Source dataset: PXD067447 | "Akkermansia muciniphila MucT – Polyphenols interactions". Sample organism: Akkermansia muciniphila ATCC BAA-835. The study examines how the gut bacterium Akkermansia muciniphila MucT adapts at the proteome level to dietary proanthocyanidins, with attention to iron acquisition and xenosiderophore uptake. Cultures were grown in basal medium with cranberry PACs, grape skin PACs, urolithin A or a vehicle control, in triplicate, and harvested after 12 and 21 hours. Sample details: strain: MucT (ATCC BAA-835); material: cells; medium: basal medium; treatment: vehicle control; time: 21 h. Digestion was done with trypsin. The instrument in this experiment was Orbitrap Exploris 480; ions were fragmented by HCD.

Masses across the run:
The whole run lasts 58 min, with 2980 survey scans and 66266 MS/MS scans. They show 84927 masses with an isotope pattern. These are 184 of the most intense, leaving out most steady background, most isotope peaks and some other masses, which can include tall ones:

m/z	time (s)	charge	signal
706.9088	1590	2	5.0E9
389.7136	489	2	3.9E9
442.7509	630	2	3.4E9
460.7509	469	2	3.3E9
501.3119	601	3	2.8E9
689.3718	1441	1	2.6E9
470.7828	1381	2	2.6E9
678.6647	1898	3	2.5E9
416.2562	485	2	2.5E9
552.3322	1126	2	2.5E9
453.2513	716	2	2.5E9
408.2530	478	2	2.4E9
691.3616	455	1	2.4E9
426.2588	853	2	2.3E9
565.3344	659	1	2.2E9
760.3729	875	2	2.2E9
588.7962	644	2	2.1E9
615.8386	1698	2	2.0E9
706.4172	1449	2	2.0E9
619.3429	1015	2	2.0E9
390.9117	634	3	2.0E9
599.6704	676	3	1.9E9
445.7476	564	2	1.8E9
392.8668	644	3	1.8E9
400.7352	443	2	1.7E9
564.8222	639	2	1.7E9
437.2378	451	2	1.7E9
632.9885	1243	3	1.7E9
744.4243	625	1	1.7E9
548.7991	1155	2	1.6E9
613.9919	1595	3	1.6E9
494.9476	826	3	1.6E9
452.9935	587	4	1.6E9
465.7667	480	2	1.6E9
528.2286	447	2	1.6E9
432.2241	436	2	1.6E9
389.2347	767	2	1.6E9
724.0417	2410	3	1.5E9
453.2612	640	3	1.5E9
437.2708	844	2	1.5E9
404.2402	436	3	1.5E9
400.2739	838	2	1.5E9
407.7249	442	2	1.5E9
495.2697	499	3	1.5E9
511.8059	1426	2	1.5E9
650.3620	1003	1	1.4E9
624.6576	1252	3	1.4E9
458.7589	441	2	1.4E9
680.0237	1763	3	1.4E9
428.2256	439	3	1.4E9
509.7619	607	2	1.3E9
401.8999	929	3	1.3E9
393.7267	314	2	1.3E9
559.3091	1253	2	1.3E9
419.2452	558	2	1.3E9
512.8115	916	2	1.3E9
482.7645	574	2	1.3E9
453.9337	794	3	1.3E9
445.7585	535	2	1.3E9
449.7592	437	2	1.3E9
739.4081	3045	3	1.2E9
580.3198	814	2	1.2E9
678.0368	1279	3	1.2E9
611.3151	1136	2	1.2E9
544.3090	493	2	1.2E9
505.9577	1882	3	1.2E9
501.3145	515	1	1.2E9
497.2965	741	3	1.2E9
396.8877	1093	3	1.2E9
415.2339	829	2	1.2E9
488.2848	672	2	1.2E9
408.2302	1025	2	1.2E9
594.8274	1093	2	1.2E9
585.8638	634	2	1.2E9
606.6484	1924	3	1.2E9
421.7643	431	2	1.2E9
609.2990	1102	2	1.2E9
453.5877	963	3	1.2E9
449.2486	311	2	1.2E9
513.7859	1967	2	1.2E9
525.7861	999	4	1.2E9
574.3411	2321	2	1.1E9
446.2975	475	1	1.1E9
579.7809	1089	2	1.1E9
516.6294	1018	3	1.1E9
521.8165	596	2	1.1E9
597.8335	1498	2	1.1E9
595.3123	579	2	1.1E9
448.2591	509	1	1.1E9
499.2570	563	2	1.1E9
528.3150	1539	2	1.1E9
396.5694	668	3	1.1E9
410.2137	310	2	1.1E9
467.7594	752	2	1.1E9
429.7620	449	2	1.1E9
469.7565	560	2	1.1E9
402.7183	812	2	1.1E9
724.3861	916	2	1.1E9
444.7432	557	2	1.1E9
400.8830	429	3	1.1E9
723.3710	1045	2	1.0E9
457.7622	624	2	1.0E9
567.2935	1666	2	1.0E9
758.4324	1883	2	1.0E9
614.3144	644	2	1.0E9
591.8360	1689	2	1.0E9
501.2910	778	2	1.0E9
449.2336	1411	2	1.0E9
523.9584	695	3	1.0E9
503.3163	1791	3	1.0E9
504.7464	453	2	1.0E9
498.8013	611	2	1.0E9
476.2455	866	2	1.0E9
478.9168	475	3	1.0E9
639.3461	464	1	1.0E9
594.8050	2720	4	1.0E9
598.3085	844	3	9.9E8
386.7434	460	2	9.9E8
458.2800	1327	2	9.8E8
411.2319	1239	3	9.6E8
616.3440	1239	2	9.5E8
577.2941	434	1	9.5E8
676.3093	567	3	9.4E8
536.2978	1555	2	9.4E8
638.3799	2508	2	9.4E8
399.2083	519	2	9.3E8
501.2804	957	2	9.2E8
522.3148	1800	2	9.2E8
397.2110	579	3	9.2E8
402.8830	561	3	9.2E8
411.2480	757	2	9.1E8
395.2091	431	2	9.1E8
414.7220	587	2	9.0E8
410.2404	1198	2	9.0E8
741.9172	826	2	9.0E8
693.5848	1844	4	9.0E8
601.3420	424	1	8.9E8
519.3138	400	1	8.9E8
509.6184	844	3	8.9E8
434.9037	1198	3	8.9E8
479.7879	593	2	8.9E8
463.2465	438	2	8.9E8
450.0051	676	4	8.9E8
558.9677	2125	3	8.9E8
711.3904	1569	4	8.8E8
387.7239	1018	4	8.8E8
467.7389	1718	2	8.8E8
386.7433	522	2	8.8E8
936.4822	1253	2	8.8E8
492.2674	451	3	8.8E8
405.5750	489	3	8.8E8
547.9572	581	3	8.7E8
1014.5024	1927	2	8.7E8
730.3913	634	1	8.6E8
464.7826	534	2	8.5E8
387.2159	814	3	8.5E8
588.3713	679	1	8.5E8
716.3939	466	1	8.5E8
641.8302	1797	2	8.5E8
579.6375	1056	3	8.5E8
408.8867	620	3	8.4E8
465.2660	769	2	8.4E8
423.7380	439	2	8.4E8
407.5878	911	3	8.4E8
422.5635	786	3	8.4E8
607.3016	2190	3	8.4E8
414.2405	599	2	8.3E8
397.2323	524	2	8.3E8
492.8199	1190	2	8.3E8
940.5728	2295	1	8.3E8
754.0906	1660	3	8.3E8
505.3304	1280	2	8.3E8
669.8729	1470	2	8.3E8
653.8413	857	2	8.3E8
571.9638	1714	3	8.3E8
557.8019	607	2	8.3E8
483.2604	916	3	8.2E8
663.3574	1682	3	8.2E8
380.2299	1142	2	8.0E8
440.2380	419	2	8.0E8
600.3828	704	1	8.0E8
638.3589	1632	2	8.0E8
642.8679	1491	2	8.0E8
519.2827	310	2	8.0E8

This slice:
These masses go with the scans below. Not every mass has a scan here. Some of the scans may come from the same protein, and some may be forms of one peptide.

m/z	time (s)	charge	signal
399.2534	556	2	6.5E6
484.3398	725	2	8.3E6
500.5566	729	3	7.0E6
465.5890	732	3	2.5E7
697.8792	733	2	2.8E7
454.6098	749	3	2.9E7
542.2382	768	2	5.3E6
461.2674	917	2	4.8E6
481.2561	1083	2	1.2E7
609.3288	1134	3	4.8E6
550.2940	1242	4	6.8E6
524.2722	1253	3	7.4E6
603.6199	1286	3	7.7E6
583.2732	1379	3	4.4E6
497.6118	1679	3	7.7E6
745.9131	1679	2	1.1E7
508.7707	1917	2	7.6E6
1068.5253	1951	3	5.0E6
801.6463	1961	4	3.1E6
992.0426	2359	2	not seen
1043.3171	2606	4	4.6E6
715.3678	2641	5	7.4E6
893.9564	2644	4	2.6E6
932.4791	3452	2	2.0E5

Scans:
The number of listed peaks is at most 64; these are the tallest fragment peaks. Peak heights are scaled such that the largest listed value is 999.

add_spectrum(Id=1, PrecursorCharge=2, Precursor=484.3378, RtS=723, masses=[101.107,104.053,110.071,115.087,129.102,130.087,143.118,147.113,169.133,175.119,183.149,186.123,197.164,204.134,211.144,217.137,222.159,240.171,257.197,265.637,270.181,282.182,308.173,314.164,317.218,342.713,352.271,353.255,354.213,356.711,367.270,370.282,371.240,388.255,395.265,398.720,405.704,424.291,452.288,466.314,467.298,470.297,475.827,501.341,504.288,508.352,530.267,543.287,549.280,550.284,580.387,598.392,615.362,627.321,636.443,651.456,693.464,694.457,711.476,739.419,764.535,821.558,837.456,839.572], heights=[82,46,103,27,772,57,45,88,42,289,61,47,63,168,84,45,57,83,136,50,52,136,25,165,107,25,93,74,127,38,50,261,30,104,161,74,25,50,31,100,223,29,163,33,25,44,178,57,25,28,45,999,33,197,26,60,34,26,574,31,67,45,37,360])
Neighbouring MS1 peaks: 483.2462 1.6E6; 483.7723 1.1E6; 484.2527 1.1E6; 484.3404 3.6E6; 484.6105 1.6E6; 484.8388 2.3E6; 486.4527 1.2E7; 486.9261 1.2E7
First choice: KKIPLALGK
Match probability: 99%
Alternatives: -
Labelled peaks: 101.107: a1, 129.102: y1-H2O, 130.087: y1-NH3, 147.113: y1, 183.149: internal IP-CO, 186.123: y2-H2O, 204.134: y2, 211.144: internal IP, 240.171: b2-NH3, 257.197: b2, 282.182: internal PLA, 317.218: y3, 352.271: b3-H2O, 353.255: b3-NH3, 370.282: b3, 388.255: y4, 395.265: internal IPLA, 452.288: internal PLALG, 475.827: precursor-NH3++, 501.341: y5, 598.392: y6, 651.456: b6, 711.476: y7, 764.535: b7, 821.558: b8, 839.572: y8

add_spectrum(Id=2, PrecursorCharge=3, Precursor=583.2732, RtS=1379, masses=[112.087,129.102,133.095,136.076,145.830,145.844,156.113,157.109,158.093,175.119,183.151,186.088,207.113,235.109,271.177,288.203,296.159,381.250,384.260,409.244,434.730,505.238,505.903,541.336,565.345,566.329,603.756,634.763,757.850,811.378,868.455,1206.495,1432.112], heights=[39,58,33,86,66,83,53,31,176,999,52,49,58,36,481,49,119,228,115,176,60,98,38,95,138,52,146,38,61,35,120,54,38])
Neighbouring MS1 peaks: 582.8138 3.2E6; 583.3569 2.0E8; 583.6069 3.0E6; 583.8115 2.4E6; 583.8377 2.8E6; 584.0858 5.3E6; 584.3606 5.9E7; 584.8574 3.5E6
First choice: unidentified

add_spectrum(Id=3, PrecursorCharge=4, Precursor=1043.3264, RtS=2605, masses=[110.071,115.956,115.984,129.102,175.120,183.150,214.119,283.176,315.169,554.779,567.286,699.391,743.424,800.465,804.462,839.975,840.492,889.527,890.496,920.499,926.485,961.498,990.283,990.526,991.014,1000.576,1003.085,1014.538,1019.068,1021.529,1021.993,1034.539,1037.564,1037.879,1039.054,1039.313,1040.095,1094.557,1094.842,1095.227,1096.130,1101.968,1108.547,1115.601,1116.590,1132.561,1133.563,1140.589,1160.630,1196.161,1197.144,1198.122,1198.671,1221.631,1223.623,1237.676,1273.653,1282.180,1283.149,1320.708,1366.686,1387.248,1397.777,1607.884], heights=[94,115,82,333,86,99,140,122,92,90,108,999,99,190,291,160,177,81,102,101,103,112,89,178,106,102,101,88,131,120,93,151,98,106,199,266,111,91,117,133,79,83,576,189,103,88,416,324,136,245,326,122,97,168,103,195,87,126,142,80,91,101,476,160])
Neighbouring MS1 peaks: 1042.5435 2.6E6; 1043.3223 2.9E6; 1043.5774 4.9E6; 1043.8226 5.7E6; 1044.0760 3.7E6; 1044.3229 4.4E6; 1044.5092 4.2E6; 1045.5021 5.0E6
First choice: VNTFDQYAKDIALATKAESVNIVAPIPGKDTVGIEIVNR
Match probability: 90%
Alternatives: -
Labelled peaks: 175.120: y1, 214.119: b2, 283.176: internal PGK, 315.169: b3, 699.391: y13++, 800.465: y7, 804.462: y15++, 839.975: y16++, 840.492: y24+++, 889.527: y17++, 990.526: b18++, 1000.576: y9, 1003.085: y19++, 1039.054: precursor-NH3++++, 1039.313: precursor-NH3++++ isotope, 1096.130: y21++, 1115.601: y10, 1140.589: b21++, 1160.630: y22++, 1196.161: y23++, 1197.144: b22++, 1198.671: y34+++, 1273.653: b24-NH3++, 1282.180: b24++, 1366.686: b12, 1387.248: b26++, 1397.777: y13, 1607.884: y15

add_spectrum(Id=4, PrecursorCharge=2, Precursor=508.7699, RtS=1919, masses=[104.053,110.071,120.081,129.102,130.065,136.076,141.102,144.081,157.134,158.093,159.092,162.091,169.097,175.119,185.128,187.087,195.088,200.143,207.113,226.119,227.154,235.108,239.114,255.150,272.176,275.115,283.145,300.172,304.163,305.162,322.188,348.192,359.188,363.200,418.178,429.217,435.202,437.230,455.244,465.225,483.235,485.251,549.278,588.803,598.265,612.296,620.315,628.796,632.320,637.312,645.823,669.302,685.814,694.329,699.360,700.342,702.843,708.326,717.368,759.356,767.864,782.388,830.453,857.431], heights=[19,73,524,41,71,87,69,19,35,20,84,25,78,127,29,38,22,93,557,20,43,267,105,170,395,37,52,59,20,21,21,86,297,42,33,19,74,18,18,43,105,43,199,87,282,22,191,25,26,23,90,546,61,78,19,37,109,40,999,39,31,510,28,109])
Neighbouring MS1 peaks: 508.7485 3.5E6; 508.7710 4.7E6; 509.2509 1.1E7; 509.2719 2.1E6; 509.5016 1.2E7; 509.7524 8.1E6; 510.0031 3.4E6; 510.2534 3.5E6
First choice: WLPAWSTR
Match probability: 99%
Alternatives: -
Labelled peaks: 158.093: y1-NH3, 159.092: imm. W, 175.119: y1, 272.176: a2, 300.172: b2, 359.188: y6++, 363.200: y3, 549.278: y4, 620.315: y5, 699.360: y6-H2O, 700.342: y6-NH3, 717.368: y6, 830.453: y7
Probable second peptide in the scan: SFLAYMER (2+, m/z 508.75): 235.108: b2, 304.163: y2, 348.192: b3, 435.202: y3, 598.265: y4, 669.302: y5, 782.388: y6

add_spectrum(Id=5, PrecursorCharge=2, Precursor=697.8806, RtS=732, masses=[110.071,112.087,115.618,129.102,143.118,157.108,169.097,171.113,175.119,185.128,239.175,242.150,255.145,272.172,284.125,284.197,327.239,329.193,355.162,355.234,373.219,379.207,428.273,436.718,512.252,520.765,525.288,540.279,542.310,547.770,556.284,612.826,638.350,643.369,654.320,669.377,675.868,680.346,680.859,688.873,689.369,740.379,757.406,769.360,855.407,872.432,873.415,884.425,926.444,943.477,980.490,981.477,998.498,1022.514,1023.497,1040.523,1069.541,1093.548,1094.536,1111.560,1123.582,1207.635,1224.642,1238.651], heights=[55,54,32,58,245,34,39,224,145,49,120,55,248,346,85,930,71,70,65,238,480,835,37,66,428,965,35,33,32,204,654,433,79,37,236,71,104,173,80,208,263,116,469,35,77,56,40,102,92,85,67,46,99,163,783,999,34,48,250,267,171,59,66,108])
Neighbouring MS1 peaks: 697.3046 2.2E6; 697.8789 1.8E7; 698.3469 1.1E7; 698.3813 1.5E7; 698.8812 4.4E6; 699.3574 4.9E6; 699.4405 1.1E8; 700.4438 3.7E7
First choice: GIIAPADNTNRPR
Match probability: 99%
Alternatives: -
Labelled peaks: 112.087: imm. R-NH3, 143.118: a2, 157.108: y1-H2O, 169.097: internal AP, 171.113: b2, 175.119: y1, 185.128: internal IA, 255.145: y2-NH3, 272.172: y2, 284.125: internal PAD, 284.197: b3, 327.239: a4, 355.162: internal APAD, 355.234: b4, 379.207: y6++, 428.273: y3, 436.718: y7++, 512.252: y9-NH3++, 520.765: y9++, 525.288: y4-NH3, 542.310: y4, 547.770: y10-NH3++, 556.284: y10++, 612.826: y11++, 638.350: b7, 643.369: y5, 688.873: precursor-H2O++, 689.369: precursor-NH3++, 740.379: y6-NH3, 757.406: y6, 855.407: y7-NH3, 872.432: y7, 926.444: y8-NH3, 943.477: y8, 1022.514: y9-H2O, 1023.497: y9-NH3, 1040.523: y9, 1093.548: y10-H2O, 1094.536: y10-NH3, 1111.560: y10, 1123.582: b11, 1224.642: y11

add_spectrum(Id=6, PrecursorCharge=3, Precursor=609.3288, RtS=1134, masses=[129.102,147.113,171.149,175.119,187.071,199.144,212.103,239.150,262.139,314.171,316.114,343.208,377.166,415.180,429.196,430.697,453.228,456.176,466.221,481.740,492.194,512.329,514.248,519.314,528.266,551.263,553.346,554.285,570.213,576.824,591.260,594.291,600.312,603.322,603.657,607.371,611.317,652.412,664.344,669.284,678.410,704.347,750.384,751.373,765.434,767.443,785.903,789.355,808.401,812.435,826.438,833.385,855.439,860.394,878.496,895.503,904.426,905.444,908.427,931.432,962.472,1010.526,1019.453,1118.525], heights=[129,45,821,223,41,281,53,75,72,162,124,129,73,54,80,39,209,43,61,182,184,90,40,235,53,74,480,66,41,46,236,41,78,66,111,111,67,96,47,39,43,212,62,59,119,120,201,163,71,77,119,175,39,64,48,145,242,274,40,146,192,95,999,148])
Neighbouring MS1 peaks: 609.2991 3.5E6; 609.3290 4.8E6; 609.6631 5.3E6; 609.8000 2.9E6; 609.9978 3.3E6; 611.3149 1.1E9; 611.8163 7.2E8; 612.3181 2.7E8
First choice: VRASMEDAALSAPRPVR
Match probability: 90%
Alternatives: -
Labelled peaks: 175.119: y1, 239.150: b2-NH3, 316.114: internal EDA, 430.697: b8++, 466.221: b9++, 514.248: b10-NH3++, 519.314: y10++, 528.266: b5-NH3, 576.824: y11++, 603.322: precursor-H2O+++, 603.657: precursor-NH3+++, 607.371: y5-NH3, 678.410: y6-NH3, 750.384: y14++, 765.434: y7-NH3, 785.903: y15++, 789.355: b7, 826.438: b16++, 855.439: y16-NH3++, 860.394: b8, 931.432: b9
Probable second peptide in the scan: VVDAEIVDDDK (2+, m/z 609.30): 147.113: y1, 199.144: b2, 262.139: y2, 314.171: b3, 377.166: y3, 492.194: y4, 591.260: y5, 704.347: y6, 833.385: y7, 904.426: y8, 1019.453: y9, 1118.525: y10

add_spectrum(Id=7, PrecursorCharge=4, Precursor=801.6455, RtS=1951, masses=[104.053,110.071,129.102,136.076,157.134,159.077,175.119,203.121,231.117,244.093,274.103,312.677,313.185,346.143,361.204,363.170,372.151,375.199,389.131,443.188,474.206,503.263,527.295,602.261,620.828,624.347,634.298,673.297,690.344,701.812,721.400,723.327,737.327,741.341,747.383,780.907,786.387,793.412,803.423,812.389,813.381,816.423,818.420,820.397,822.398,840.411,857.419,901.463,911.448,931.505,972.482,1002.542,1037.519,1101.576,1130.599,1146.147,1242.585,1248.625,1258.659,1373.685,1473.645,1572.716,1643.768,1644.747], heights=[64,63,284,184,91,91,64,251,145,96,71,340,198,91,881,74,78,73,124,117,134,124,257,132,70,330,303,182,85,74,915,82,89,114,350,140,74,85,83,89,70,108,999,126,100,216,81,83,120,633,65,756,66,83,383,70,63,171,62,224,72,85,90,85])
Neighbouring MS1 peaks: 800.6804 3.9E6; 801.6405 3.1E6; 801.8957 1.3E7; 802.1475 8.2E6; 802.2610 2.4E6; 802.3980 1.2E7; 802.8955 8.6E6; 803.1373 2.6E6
First choice: TGDDLESLYHEAAAVAPSKPEDSVPPPSAPR
Match probability: 90%
Alternatives: -
Labelled peaks: 110.071: imm. H, 136.076: imm. Y, 159.077: b2, 175.119: y1, 274.103: b3, 312.677: y6++, 313.185: internal PSK, 361.204: y7++, 389.131: b4, 527.295: y5, 624.347: y6, 701.812: b13++, 721.400: y7, 737.327: b14++, 780.907: y15++, 813.381: b16-H2O++, 816.423: y16++, 1248.625: y12, 1473.645: b14, 1572.716: b15, 1643.768: b16

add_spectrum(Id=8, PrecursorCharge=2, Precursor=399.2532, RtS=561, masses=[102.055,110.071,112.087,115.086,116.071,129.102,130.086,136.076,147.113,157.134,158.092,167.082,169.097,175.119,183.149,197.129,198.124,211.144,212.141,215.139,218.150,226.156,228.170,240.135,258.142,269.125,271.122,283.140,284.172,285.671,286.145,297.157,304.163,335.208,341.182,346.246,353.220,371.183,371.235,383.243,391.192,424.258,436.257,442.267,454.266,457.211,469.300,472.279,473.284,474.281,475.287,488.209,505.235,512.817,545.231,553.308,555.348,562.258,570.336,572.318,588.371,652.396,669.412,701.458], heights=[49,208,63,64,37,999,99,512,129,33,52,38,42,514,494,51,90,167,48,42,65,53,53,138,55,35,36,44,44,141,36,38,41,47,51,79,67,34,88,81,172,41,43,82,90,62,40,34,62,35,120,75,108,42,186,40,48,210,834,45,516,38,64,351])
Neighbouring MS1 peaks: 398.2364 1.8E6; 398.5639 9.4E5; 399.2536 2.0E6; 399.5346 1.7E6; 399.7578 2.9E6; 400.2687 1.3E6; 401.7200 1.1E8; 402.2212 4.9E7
First choice: KVPNALR
Match probability: 98%
Alternatives: -
Labelled peaks: 112.087: imm. R-NH3, 158.092: y1-NH3, 175.119: y1, 211.144: b2-NH3, 228.170: b2, 283.140: internal PNA, 285.671: y5++, 335.208: y6++, 473.284: y4, 553.308: y5-NH3, 570.336: y5, 669.412: y6

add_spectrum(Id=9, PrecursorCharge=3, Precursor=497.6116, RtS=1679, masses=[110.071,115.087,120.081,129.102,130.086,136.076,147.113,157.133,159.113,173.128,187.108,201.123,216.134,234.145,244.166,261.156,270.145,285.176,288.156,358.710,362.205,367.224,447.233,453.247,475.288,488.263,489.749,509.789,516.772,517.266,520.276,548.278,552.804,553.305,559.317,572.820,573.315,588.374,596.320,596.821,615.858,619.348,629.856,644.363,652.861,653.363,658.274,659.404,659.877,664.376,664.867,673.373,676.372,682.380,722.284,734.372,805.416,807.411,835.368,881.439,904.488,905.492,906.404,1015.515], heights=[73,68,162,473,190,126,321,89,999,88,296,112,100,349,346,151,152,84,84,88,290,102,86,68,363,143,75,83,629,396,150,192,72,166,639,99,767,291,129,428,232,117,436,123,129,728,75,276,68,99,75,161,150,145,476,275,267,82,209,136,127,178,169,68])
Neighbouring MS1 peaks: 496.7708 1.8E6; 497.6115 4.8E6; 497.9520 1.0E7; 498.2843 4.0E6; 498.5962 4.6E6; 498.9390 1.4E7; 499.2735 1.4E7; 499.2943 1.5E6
First choice: SVLSSLVEKTGTNR
Match probability: 99%
Alternatives: -
Labelled peaks: 159.113: a2, 187.108: b2, 447.233: y4, 548.278: y5, 552.804: y10++, 596.320: y11++, 652.861: y12++, 676.372: y6, 805.416: y7, 904.488: y8

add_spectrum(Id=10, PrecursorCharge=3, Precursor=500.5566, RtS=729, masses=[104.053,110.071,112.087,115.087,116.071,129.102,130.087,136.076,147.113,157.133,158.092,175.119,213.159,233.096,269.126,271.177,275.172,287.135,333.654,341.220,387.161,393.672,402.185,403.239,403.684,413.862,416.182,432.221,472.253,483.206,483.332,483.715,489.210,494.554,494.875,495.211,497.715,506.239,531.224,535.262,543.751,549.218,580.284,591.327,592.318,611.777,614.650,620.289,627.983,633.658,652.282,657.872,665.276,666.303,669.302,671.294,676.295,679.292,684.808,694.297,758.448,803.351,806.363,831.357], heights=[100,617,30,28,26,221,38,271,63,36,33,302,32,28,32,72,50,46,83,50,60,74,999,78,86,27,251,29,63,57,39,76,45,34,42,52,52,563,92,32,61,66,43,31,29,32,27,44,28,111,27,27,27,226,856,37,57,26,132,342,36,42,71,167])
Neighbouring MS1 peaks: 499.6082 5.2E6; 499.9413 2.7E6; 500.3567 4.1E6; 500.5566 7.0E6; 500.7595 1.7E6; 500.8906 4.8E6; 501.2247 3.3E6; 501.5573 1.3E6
First choice: MERNYHYCVER
Match probability: 99%
Alternatives: -
Labelled peaks: 104.053: imm. M, 110.071: imm. H, 112.087: imm. R-NH3, 136.076: imm. Y, 158.092: y1-NH3, 175.119: y1, 233.096: a2, 287.135: y2-NH3, 403.684: y6++, 413.862: y9+++, 416.182: b6++, 489.210: y4-NH3, 494.554: precursor-H2O+++, 494.875: precursor-NH3+++, 495.211: precursor-NH3+++ isotope, 497.715: b7++, 506.239: y4, 549.218: b8++, 611.777: y9-NH3++, 620.289: y9++, 652.282: y5-NH3, 666.303: a5, 669.302: y5, 684.808: y10++, 694.297: b5, 806.363: y6, 831.357: b6

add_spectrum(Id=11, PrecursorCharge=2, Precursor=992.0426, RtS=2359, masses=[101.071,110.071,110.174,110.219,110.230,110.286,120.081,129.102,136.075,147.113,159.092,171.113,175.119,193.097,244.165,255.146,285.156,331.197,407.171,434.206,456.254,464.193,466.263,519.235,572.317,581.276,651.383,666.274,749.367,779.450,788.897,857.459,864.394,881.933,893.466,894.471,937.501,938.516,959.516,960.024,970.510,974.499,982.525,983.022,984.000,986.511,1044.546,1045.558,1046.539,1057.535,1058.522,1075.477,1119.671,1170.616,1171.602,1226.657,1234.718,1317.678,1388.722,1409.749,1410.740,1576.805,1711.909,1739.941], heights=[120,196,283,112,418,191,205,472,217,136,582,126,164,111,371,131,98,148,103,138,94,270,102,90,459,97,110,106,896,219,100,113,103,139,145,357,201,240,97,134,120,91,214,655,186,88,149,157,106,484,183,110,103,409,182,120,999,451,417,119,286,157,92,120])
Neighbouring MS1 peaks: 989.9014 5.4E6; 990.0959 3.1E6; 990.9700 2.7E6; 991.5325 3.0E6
First choice: VAVPLRELLQDPAFCSPK
Match probability: 99%
Alternatives: -
Labelled peaks: 101.071: imm. Q, 120.081: imm. F, 129.102: y1-H2O, 147.113: y1, 171.113: b2, 244.165: y2, 331.197: y3, 434.206: y4, 581.276: y5, 749.367: y7, 857.459: y15++, 864.394: y8, 1234.718: b11

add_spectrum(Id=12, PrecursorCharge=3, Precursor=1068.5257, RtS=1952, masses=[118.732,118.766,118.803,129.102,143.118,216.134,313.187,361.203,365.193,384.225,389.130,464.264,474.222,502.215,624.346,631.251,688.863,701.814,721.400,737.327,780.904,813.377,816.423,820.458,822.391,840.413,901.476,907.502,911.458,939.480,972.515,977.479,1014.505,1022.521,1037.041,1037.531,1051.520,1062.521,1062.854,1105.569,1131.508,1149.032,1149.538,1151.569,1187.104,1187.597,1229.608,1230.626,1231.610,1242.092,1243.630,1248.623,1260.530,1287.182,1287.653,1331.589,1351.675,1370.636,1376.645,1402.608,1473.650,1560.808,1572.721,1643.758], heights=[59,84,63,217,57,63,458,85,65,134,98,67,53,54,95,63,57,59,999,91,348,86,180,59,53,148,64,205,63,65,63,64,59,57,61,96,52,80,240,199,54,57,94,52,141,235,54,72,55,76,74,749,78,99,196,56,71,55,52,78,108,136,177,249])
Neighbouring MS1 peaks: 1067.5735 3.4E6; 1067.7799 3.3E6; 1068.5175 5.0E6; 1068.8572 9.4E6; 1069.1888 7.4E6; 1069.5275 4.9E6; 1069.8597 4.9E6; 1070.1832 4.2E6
Same neutral mass as scan 7, in a different charge state and at about the same time. Recurring here: scan 7's b15, b16, y6, y7, y7++, y12, y15++ and y16++.
First choice: TGDDLESLYHEAAAVAPSKPEDSVPPPSAPR
Match probability: 99%
Alternatives: -
Labelled peaks: 216.134: internal SK, 313.187: internal PSK, 361.203: y7++, 384.225: internal APSK, 389.130: b4, 474.222: a5, 502.215: b5, 624.346: y6, 631.251: b6, 688.863: y13++, 701.814: b13++, 721.400: y7, 737.327: b14++, 780.904: y15++, 816.423: y16++, 820.458: y8, 822.391: b16++, 901.476: y18++, 907.502: y9, 972.515: y20++, 1022.521: y10, 1037.041: y21++, 1062.521: precursor-H2O+++, 1062.854: precursor-NH3+++, 1105.569: y22++, 1131.508: b10, 1149.032: b22++, 1149.538: b22++ isotope, 1151.569: y11, 1187.104: y23++, 1187.597: y23++ isotope, 1230.626: y12-H2O, 1231.610: y12-NH3, 1242.092: b24++, 1243.630: y24++, 1248.623: y12, 1260.530: b11, 1331.589: b12, 1351.675: y26++, 1402.608: b13, 1473.650: b14, 1560.808: y15, 1572.721: b15, 1643.758: b16

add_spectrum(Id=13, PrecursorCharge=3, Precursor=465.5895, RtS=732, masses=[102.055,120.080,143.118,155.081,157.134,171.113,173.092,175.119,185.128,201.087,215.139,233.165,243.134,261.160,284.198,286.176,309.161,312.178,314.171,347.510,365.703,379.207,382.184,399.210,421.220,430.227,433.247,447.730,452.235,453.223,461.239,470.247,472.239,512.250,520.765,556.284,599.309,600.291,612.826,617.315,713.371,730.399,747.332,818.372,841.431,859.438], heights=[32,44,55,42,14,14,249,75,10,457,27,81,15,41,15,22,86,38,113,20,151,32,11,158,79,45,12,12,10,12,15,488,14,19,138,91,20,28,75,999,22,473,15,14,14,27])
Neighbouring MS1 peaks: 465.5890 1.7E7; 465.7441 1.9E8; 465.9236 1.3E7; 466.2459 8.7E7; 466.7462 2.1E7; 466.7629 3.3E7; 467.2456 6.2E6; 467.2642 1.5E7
The same neutral mass as scan 5, in a different charge state and at about the same time. Recurring here: that scan's b2, b3, y1, y6++, y9++, y10++ and y11++.
First choice: GIIAPADNTNRPR
Match probability: 90%
Alternatives: -
Labelled peaks: 143.118: a2, 171.113: b2, 175.119: y1, 284.198: b3, 379.207: y6++, 472.239: y8++, 512.250: y9-NH3++, 520.765: y9++, 556.284: y10++, 612.826: y11++
Probable second peptide in the scan: AEIFASHR (2+, m/z 465.74): 201.087: b2, 312.178: y2, 314.171: b3, 399.210: y3, 461.239: b4, 470.247: y4, 617.315: y5, 730.399: y6, 859.438: y7

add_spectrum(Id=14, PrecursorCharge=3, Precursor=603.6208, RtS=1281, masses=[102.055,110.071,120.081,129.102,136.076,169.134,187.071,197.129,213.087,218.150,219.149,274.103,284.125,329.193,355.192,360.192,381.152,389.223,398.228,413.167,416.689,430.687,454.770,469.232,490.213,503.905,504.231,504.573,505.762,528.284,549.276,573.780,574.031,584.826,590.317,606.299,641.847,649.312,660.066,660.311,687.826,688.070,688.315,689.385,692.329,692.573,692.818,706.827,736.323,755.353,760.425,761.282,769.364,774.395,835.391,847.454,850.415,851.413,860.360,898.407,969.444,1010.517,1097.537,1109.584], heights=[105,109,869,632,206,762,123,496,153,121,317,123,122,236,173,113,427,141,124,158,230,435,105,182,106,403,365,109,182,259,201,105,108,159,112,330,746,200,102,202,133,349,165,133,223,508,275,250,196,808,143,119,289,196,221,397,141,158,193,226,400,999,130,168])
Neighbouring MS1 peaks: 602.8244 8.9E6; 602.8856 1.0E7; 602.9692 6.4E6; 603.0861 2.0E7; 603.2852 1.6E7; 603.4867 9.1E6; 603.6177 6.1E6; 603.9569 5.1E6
First choice: ADIPDAEKAEYGGYPGR
Match probability: 99%
Alternatives: -
Labelled peaks: 102.055: imm. E, 136.076: imm. Y, 187.071: b2, 284.125: internal PDA, 329.193: y3, 413.167: internal PDAE, 503.905: y14+++, 549.276: y5, 606.299: y6, 649.312: y12++, 706.827: y13++, 755.353: y14++, 769.364: y7, 898.407: y8, 969.444: y9, 1097.537: y10

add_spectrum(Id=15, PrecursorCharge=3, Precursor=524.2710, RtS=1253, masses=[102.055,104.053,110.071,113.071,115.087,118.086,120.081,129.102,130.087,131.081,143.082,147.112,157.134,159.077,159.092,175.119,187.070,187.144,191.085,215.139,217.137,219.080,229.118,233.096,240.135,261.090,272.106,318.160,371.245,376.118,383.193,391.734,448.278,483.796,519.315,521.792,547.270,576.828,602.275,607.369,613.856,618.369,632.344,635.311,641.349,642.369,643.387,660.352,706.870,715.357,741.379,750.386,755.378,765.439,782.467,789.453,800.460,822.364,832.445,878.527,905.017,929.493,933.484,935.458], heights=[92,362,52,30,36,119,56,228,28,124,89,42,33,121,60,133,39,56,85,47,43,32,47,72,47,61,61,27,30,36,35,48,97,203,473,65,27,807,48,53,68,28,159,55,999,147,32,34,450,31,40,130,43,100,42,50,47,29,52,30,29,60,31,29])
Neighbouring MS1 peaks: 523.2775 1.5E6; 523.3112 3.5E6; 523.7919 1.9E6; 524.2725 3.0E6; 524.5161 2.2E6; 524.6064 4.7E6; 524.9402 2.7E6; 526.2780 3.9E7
Against scan 6, this peptide measures about 255.17 Da lighter. The peaks in common include scan 6's y1, y10++, y11++ and y14++.
First choice: ASMEDAALSAPRPVR
Match probability: 99%
Alternatives: -
Labelled peaks: 102.055: imm. E, 104.053: imm. M, 115.087: internal AA-CO, 131.081: a2, 143.082: internal AA, 159.077: b2, 175.119: y1, 187.070: internal DA, 191.085: internal SM-CO, 219.080: internal SM, 233.096: internal ME-CO, 261.090: internal ME, 272.106: b3-H2O, 376.118: internal MED, 391.734: y7++, 448.278: y8++, 483.796: y9++, 519.315: y10++, 576.828: y11++, 607.369: y5-NH3, 632.344: y12-H2O++, 641.349: y12++, 706.870: y13++, 741.379: y14-H2O++, 750.386: y14++, 765.439: y7-NH3, 782.467: y7, 878.527: y8-NH3

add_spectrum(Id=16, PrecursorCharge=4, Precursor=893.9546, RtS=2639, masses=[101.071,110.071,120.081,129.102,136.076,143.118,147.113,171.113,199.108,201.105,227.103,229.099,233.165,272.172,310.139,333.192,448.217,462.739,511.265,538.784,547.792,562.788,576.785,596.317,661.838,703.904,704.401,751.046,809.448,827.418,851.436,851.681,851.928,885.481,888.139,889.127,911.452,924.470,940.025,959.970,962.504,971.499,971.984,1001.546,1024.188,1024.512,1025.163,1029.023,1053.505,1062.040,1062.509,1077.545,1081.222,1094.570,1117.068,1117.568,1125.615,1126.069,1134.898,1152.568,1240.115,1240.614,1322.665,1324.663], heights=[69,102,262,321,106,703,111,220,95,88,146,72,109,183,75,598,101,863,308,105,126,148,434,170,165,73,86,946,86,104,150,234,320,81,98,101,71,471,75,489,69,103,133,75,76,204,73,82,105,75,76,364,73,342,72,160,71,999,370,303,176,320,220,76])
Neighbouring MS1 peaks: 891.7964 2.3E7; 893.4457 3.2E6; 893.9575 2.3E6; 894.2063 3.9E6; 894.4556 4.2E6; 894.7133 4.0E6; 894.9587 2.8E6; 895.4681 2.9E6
First choice: AVPGFRLTHDPMPPDFSGEDYLKRLWVDWK
Match probability: 90%
Alternatives: -
Labelled peaks: 110.071: imm. H, 120.081: imm. F, 129.102: y1-H2O, 136.076: imm. Y, 143.118: a2, 147.113: y1, 171.113: b2, 201.105: internal PM-CO, 229.099: internal PM, 310.139: internal PPD, 333.192: y2, 448.217: y3, 538.784: b10-H2O++, 547.792: b10++, 596.317: b11++, 661.838: b12++, 703.904: y10++, 704.401: y10++ isotope, 751.046: y18+++, 971.499: y15++, 1029.023: y16++, 1077.545: y17++, 1094.570: b10, 1117.068: y18-H2O++, 1117.568: y18-NH3++, 1126.069: y18++, 1134.898: y28+++, 1240.115: y20++, 1240.614: y20++ isotope, 1322.665: b12

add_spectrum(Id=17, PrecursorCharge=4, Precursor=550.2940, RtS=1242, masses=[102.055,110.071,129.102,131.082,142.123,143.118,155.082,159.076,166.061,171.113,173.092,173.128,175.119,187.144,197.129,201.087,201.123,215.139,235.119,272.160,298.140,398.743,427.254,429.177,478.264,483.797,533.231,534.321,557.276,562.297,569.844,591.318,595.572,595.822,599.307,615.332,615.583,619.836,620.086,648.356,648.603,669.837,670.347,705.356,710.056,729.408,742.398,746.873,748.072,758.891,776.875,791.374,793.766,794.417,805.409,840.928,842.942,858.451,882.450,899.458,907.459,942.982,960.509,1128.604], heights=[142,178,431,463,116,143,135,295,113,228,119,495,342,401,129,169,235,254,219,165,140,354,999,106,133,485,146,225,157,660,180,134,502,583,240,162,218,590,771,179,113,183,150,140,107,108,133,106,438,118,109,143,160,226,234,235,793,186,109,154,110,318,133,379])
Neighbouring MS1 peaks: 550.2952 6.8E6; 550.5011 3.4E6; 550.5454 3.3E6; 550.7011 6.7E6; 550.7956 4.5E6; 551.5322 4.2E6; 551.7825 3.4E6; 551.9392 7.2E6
First choice: ITVAEPAEMKPAPKEQPFSK
Match probability: 90%
Alternatives: -
Labelled peaks: 102.055: imm. E, 129.102: y1-H2O, 187.144: a2, 197.129: b2-H2O, 215.139: b2, 272.160: internal TVA, 298.140: internal AEP, 429.177: internal PAEM, 478.264: y4, 557.276: internal PAEMK, 562.297: y15+++, 619.836: b12++, 758.891: y13++, 794.417: y14++, 842.942: y15++, 907.459: y16++, 942.982: y17++, 960.509: y8, 1128.604: y10

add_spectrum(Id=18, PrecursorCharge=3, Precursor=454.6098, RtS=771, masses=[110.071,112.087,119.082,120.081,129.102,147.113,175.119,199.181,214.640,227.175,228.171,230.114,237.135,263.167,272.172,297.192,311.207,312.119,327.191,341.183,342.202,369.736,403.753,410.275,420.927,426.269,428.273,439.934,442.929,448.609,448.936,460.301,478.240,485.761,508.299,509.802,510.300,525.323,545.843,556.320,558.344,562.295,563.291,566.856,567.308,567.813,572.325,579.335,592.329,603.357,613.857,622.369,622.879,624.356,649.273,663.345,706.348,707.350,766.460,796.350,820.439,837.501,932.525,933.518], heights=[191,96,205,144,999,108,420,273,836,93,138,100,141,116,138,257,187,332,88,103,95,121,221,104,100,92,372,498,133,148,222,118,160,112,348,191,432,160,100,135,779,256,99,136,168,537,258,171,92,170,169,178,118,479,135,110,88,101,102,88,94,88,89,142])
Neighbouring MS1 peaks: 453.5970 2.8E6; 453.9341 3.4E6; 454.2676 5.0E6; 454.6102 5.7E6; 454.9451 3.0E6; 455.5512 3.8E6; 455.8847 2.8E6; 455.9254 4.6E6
First choice: TQGRLPLAPRPR
Match probability: 99%
Alternatives: -
Labelled peaks: 112.087: imm. R-NH3, 175.119: y1, 214.640: y3++, 230.114: b2, 263.167: y4++, 272.172: y2, 327.191: b6++, 403.753: y7++, 420.927: y11+++, 428.273: y3, 448.609: precursor-H2O+++, 448.936: precursor-NH3+++, 460.301: y8++, 508.299: y4-NH3, 525.323: y4, 556.320: b5, 558.344: y10-NH3++, 566.856: y10++, 579.335: y5-NH3, 622.369: y11-NH3++, 766.460: b7, 837.501: b8

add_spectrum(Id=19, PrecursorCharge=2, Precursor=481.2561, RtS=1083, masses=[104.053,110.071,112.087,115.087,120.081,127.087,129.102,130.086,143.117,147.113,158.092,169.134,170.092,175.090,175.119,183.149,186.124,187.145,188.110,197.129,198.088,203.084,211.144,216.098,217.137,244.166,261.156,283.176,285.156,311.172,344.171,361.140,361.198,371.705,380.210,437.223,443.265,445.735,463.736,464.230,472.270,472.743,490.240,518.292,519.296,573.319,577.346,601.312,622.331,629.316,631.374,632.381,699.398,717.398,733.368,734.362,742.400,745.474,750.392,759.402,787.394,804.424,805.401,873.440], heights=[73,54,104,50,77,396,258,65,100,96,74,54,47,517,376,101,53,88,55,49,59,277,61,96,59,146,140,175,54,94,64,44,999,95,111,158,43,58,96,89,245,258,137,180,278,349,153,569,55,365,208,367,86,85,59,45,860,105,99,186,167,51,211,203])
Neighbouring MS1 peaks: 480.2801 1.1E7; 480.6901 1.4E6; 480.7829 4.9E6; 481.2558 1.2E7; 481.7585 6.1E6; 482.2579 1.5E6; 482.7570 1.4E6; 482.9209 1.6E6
First choice: AMLREWR
Match probability: 95%
Alternatives: -
Labelled peaks: 104.053: imm. M, 112.087: imm. R-NH3, 158.092: y1-NH3, 175.090: a2, 175.119: y1, 203.084: b2, 344.171: y2-NH3, 361.198: y2, 371.705: y5-NH3++, 437.223: y6-NH3++, 445.735: y6++, 472.270: b4, 472.743: precursor-NH3++, 490.240: y3, 573.319: a5, 601.312: b5, 629.316: y4-NH3, 742.400: y5-NH3, 787.394: b6, 873.440: y6-NH3
Probable second peptide in the scan: GGTILGTVNK (2+, m/z 480.28): 147.113: y1, 216.098: b3, 261.156: y2, 518.292: y5, 631.374: y6, 699.398: b8

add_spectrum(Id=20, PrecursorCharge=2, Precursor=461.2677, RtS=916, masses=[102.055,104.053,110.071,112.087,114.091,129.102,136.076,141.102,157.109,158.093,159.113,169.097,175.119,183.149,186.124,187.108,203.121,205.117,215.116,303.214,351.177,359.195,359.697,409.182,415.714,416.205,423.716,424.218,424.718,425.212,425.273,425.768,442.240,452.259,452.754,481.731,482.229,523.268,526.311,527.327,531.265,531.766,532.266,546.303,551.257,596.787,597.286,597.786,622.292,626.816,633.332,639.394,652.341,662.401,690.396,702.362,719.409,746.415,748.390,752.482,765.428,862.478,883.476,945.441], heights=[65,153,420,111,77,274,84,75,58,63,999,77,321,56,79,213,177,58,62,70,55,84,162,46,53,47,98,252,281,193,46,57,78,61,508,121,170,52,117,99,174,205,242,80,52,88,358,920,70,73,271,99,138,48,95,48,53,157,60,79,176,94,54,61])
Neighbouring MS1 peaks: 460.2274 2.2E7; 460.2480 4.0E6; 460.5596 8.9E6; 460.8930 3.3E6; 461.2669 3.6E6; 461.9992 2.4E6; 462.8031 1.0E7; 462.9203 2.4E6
First choice: RLSIGYGR
Match probability: 99%
Alternatives: -
Labelled peaks: 112.087: imm. R-NH3, 136.076: imm. Y, 157.109: y1-H2O, 158.093: y1-NH3, 175.119: y1, 215.116: y2-NH3, 452.259: precursor-H2O++, 452.754: precursor-NH3++, 527.327: b5, 652.341: y6, 662.401: a6, 690.396: b6, 748.390: y7-NH3, 765.428: y7
Probable second peptide in the scan: NVHAEALADKMTHHLSGGEKR (5+, m/z 461.04): 303.214: y2, 351.177: b3, 546.303: y5, 551.257: b5, 622.292: b6, 633.332: y6, 746.415: y7, 883.476: y8

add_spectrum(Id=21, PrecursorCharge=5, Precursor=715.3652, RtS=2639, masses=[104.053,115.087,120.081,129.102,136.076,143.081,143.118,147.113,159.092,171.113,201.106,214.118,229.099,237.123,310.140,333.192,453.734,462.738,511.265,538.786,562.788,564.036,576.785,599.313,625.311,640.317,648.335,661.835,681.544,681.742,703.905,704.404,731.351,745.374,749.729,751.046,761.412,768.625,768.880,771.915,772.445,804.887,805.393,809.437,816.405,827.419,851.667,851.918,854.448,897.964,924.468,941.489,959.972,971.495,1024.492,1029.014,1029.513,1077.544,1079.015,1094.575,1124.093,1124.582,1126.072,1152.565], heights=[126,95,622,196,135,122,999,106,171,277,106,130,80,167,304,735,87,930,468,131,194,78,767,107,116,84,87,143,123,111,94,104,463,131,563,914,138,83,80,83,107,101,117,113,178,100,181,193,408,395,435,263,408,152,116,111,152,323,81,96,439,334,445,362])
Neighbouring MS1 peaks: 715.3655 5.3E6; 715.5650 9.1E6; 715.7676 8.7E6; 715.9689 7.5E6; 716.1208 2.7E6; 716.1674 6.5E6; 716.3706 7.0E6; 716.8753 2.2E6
The same neutral mass as scan 16, at another charge and at about the same time. The peaks in common include scan 16's y1, y2, y10++, y15++, y16++, y17++, y18++ and y18+++.
First choice: AVPGFRLTHDPMPPDFSGEDYLKRLWVDWK
Match probability: 90%
Alternatives: -
Labelled peaks: 104.053: imm. M, 120.081: imm. F, 129.102: y1-H2O, 136.076: imm. Y, 143.118: a2, 147.113: y1, 159.092: imm. W, 171.113: b2, 201.106: internal PM-CO, 229.099: internal PM, 310.140: internal PPD, 333.192: y2, 538.786: b10-H2O++, 661.835: b12++, 703.905: y10++, 704.404: y10++ isotope, 751.046: y18+++, 761.412: y11++, 816.405: b15++, 854.448: y13++, 897.964: y14++, 971.495: y15++, 1029.014: y16++, 1029.513: y16++ isotope, 1077.544: y17++, 1094.575: b10, 1126.072: y18++

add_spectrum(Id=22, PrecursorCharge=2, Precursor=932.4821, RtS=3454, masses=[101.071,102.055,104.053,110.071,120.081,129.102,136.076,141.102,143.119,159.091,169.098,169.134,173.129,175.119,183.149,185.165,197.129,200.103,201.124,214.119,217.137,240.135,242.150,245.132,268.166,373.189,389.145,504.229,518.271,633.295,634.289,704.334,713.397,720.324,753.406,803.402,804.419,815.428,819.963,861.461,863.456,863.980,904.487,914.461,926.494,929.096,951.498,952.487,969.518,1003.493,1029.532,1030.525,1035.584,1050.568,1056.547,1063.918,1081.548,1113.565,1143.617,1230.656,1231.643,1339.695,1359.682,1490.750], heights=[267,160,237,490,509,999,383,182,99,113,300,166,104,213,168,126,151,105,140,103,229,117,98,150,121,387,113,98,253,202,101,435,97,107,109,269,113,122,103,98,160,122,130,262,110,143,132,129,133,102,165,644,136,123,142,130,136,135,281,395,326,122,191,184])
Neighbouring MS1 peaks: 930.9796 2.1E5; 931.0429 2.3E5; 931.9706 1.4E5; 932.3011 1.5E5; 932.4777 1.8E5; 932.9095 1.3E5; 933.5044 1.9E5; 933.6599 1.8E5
First choice: unknown
Part of the spectrum fits: MIQMESLVQVADNTGAR (2+, m/z 931.97): 175.119: y1, 245.132: b2, 373.189: b3, 504.229: b4, 518.271: y5, 633.295: y6, 704.334: y7, 803.402: y8, 1030.525: y10, 1143.617: y11, 1359.682: y13

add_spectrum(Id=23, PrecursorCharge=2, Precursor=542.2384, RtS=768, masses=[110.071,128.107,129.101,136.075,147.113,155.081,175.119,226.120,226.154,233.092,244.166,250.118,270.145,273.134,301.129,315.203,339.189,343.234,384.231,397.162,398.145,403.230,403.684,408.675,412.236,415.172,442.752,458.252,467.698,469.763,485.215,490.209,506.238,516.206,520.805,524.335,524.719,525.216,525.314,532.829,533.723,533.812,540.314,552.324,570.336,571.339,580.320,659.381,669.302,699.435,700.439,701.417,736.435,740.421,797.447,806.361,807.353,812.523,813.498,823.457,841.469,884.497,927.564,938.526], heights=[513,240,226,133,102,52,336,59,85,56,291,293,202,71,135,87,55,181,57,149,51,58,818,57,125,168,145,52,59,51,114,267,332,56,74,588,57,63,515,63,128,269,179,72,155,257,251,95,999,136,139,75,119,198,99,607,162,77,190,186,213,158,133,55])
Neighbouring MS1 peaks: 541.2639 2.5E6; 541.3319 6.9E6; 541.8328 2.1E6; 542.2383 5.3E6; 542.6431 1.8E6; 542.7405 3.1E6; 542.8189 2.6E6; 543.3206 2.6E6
Compared with scan 10, the neutral mass is about 416.19 Da lighter. Recurring here: that scan's y1, y4, y5, y6 and y6++. Moved by the same mass: scan 10's b6 to 415.172 (b3 here).
First choice: NYHYCVER
Match probability: 99%
Alternatives: -
Labelled peaks: 110.071: imm. H, 136.075: imm. Y, 175.119: y1, 250.118: a2, 397.162: b3-H2O, 398.145: b3-NH3, 403.230: y3, 403.684: y6++, 415.172: b3, 485.215: y7++, 506.238: y4, 533.723: precursor-NH3++, 669.302: y5, 806.361: y6
Probable second peptide in the scan: RAPSPAPAAAPVPQPAK (3+, m/z 542.64): 147.113: y1, 315.203: y3, 540.314: y5, 580.320: b6, 736.435: y7

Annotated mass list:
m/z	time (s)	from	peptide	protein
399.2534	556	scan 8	KVPNALR	Cell divisionFtsK/SpoIIIE (B2UPB4)
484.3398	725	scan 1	KKIPLALGK	Cell divisionFtsK/SpoIIIE (B2UPB4)
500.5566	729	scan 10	MERNYHYCVER	S-adenosylmethionine-dependent methyltransferase domain-containing protein (B2UNS4)
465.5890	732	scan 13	GIIAPADNTNRPR	Cell divisionFtsK/SpoIIIE (B2UPB4)
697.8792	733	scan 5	GIIAPADNTNRPR	Cell divisionFtsK/SpoIIIE (B2UPB4)
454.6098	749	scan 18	TQGRLPLAPRPR	Cell divisionFtsK/SpoIIIE (B2UPB4)
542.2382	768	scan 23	NYHYCVER	S-adenosylmethionine-dependent methyltransferase domain-containing protein (B2UNS4)
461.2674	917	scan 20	RLSIGYGR	Cell divisionFtsK/SpoIIIE (B2UPB4)
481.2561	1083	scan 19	AMLREWR	Cell divisionFtsK/SpoIIIE (B2UPB4)
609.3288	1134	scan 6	VRASMEDAALSAPRPVR	Cell divisionFtsK/SpoIIIE (B2UPB4)
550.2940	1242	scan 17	ITVAEPAEMKPAPKEQPFSK	Cell divisionFtsK/SpoIIIE (B2UPB4)
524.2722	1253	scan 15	ASMEDAALSAPRPVR	Cell divisionFtsK/SpoIIIE (B2UPB4)
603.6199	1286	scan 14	ADIPDAEKAEYGGYPGR	TraB/GumN family protein (B2UKW9)
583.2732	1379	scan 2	not assigned	-
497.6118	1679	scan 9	SVLSSLVEKTGTNR	TraB/GumN family protein (B2UKW9)
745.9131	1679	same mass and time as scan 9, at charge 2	SVLSSLVEKTGTNR	TraB/GumN family protein (B2UKW9)
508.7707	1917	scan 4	WLPAWSTR	TraB/GumN family protein (B2UKW9)
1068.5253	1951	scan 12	TGDDLESLYHEAAAVAPSKPEDSVPPPSAPR	Cell divisionFtsK/SpoIIIE (B2UPB4)
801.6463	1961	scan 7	TGDDLESLYHEAAAVAPSKPEDSVPPPSAPR	Cell divisionFtsK/SpoIIIE (B2UPB4)
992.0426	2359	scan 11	VAVPLRELLQDPAFCSPK	Cell divisionFtsK/SpoIIIE (B2UPB4)
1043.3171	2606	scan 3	VNTFDQYAKDIALATKAESVNIVAPIPGKDTVGIEIVNR	Cell divisionFtsK/SpoIIIE (B2UPB4)
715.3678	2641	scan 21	AVPGFRLTHDPMPPDFSGEDYLKRLWVDWK	S-adenosylmethionine-dependent methyltransferase domain-containing protein (B2UNS4)
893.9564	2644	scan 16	AVPGFRLTHDPMPPDFSGEDYLKRLWVDWK	S-adenosylmethionine-dependent methyltransferase domain-containing protein (B2UNS4)
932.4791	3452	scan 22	not assigned	-

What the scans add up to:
- Scans 1, 3, 5, 6, 7, 8, 11, 12, 13, 15, 17, 18, 19 and 20: 12 peptides of Cell divisionFtsK/SpoIIIE (Amuc_2076, B2UPB4). These scans cover residues 171-177, 202-218, 230-292, 371-409, 412-438, 516-522, 782-789 and 801-813 of its 818 residues.
- Scans 4, 9 and 14: 3 peptides of TraB/GumN family protein (Amuc_1419, B2UKW9). These scans cover residues 28-44, 214-227 and 316-323 of its 334 residues.
- Scans 10, 16, 21 and 23: 3 peptides of S-adenosylmethionine-dependent methyltransferase domain-containing protein (Amuc_1977, B2UNS4). These scans cover residues 1-11 and 268-297 of its 297 residues.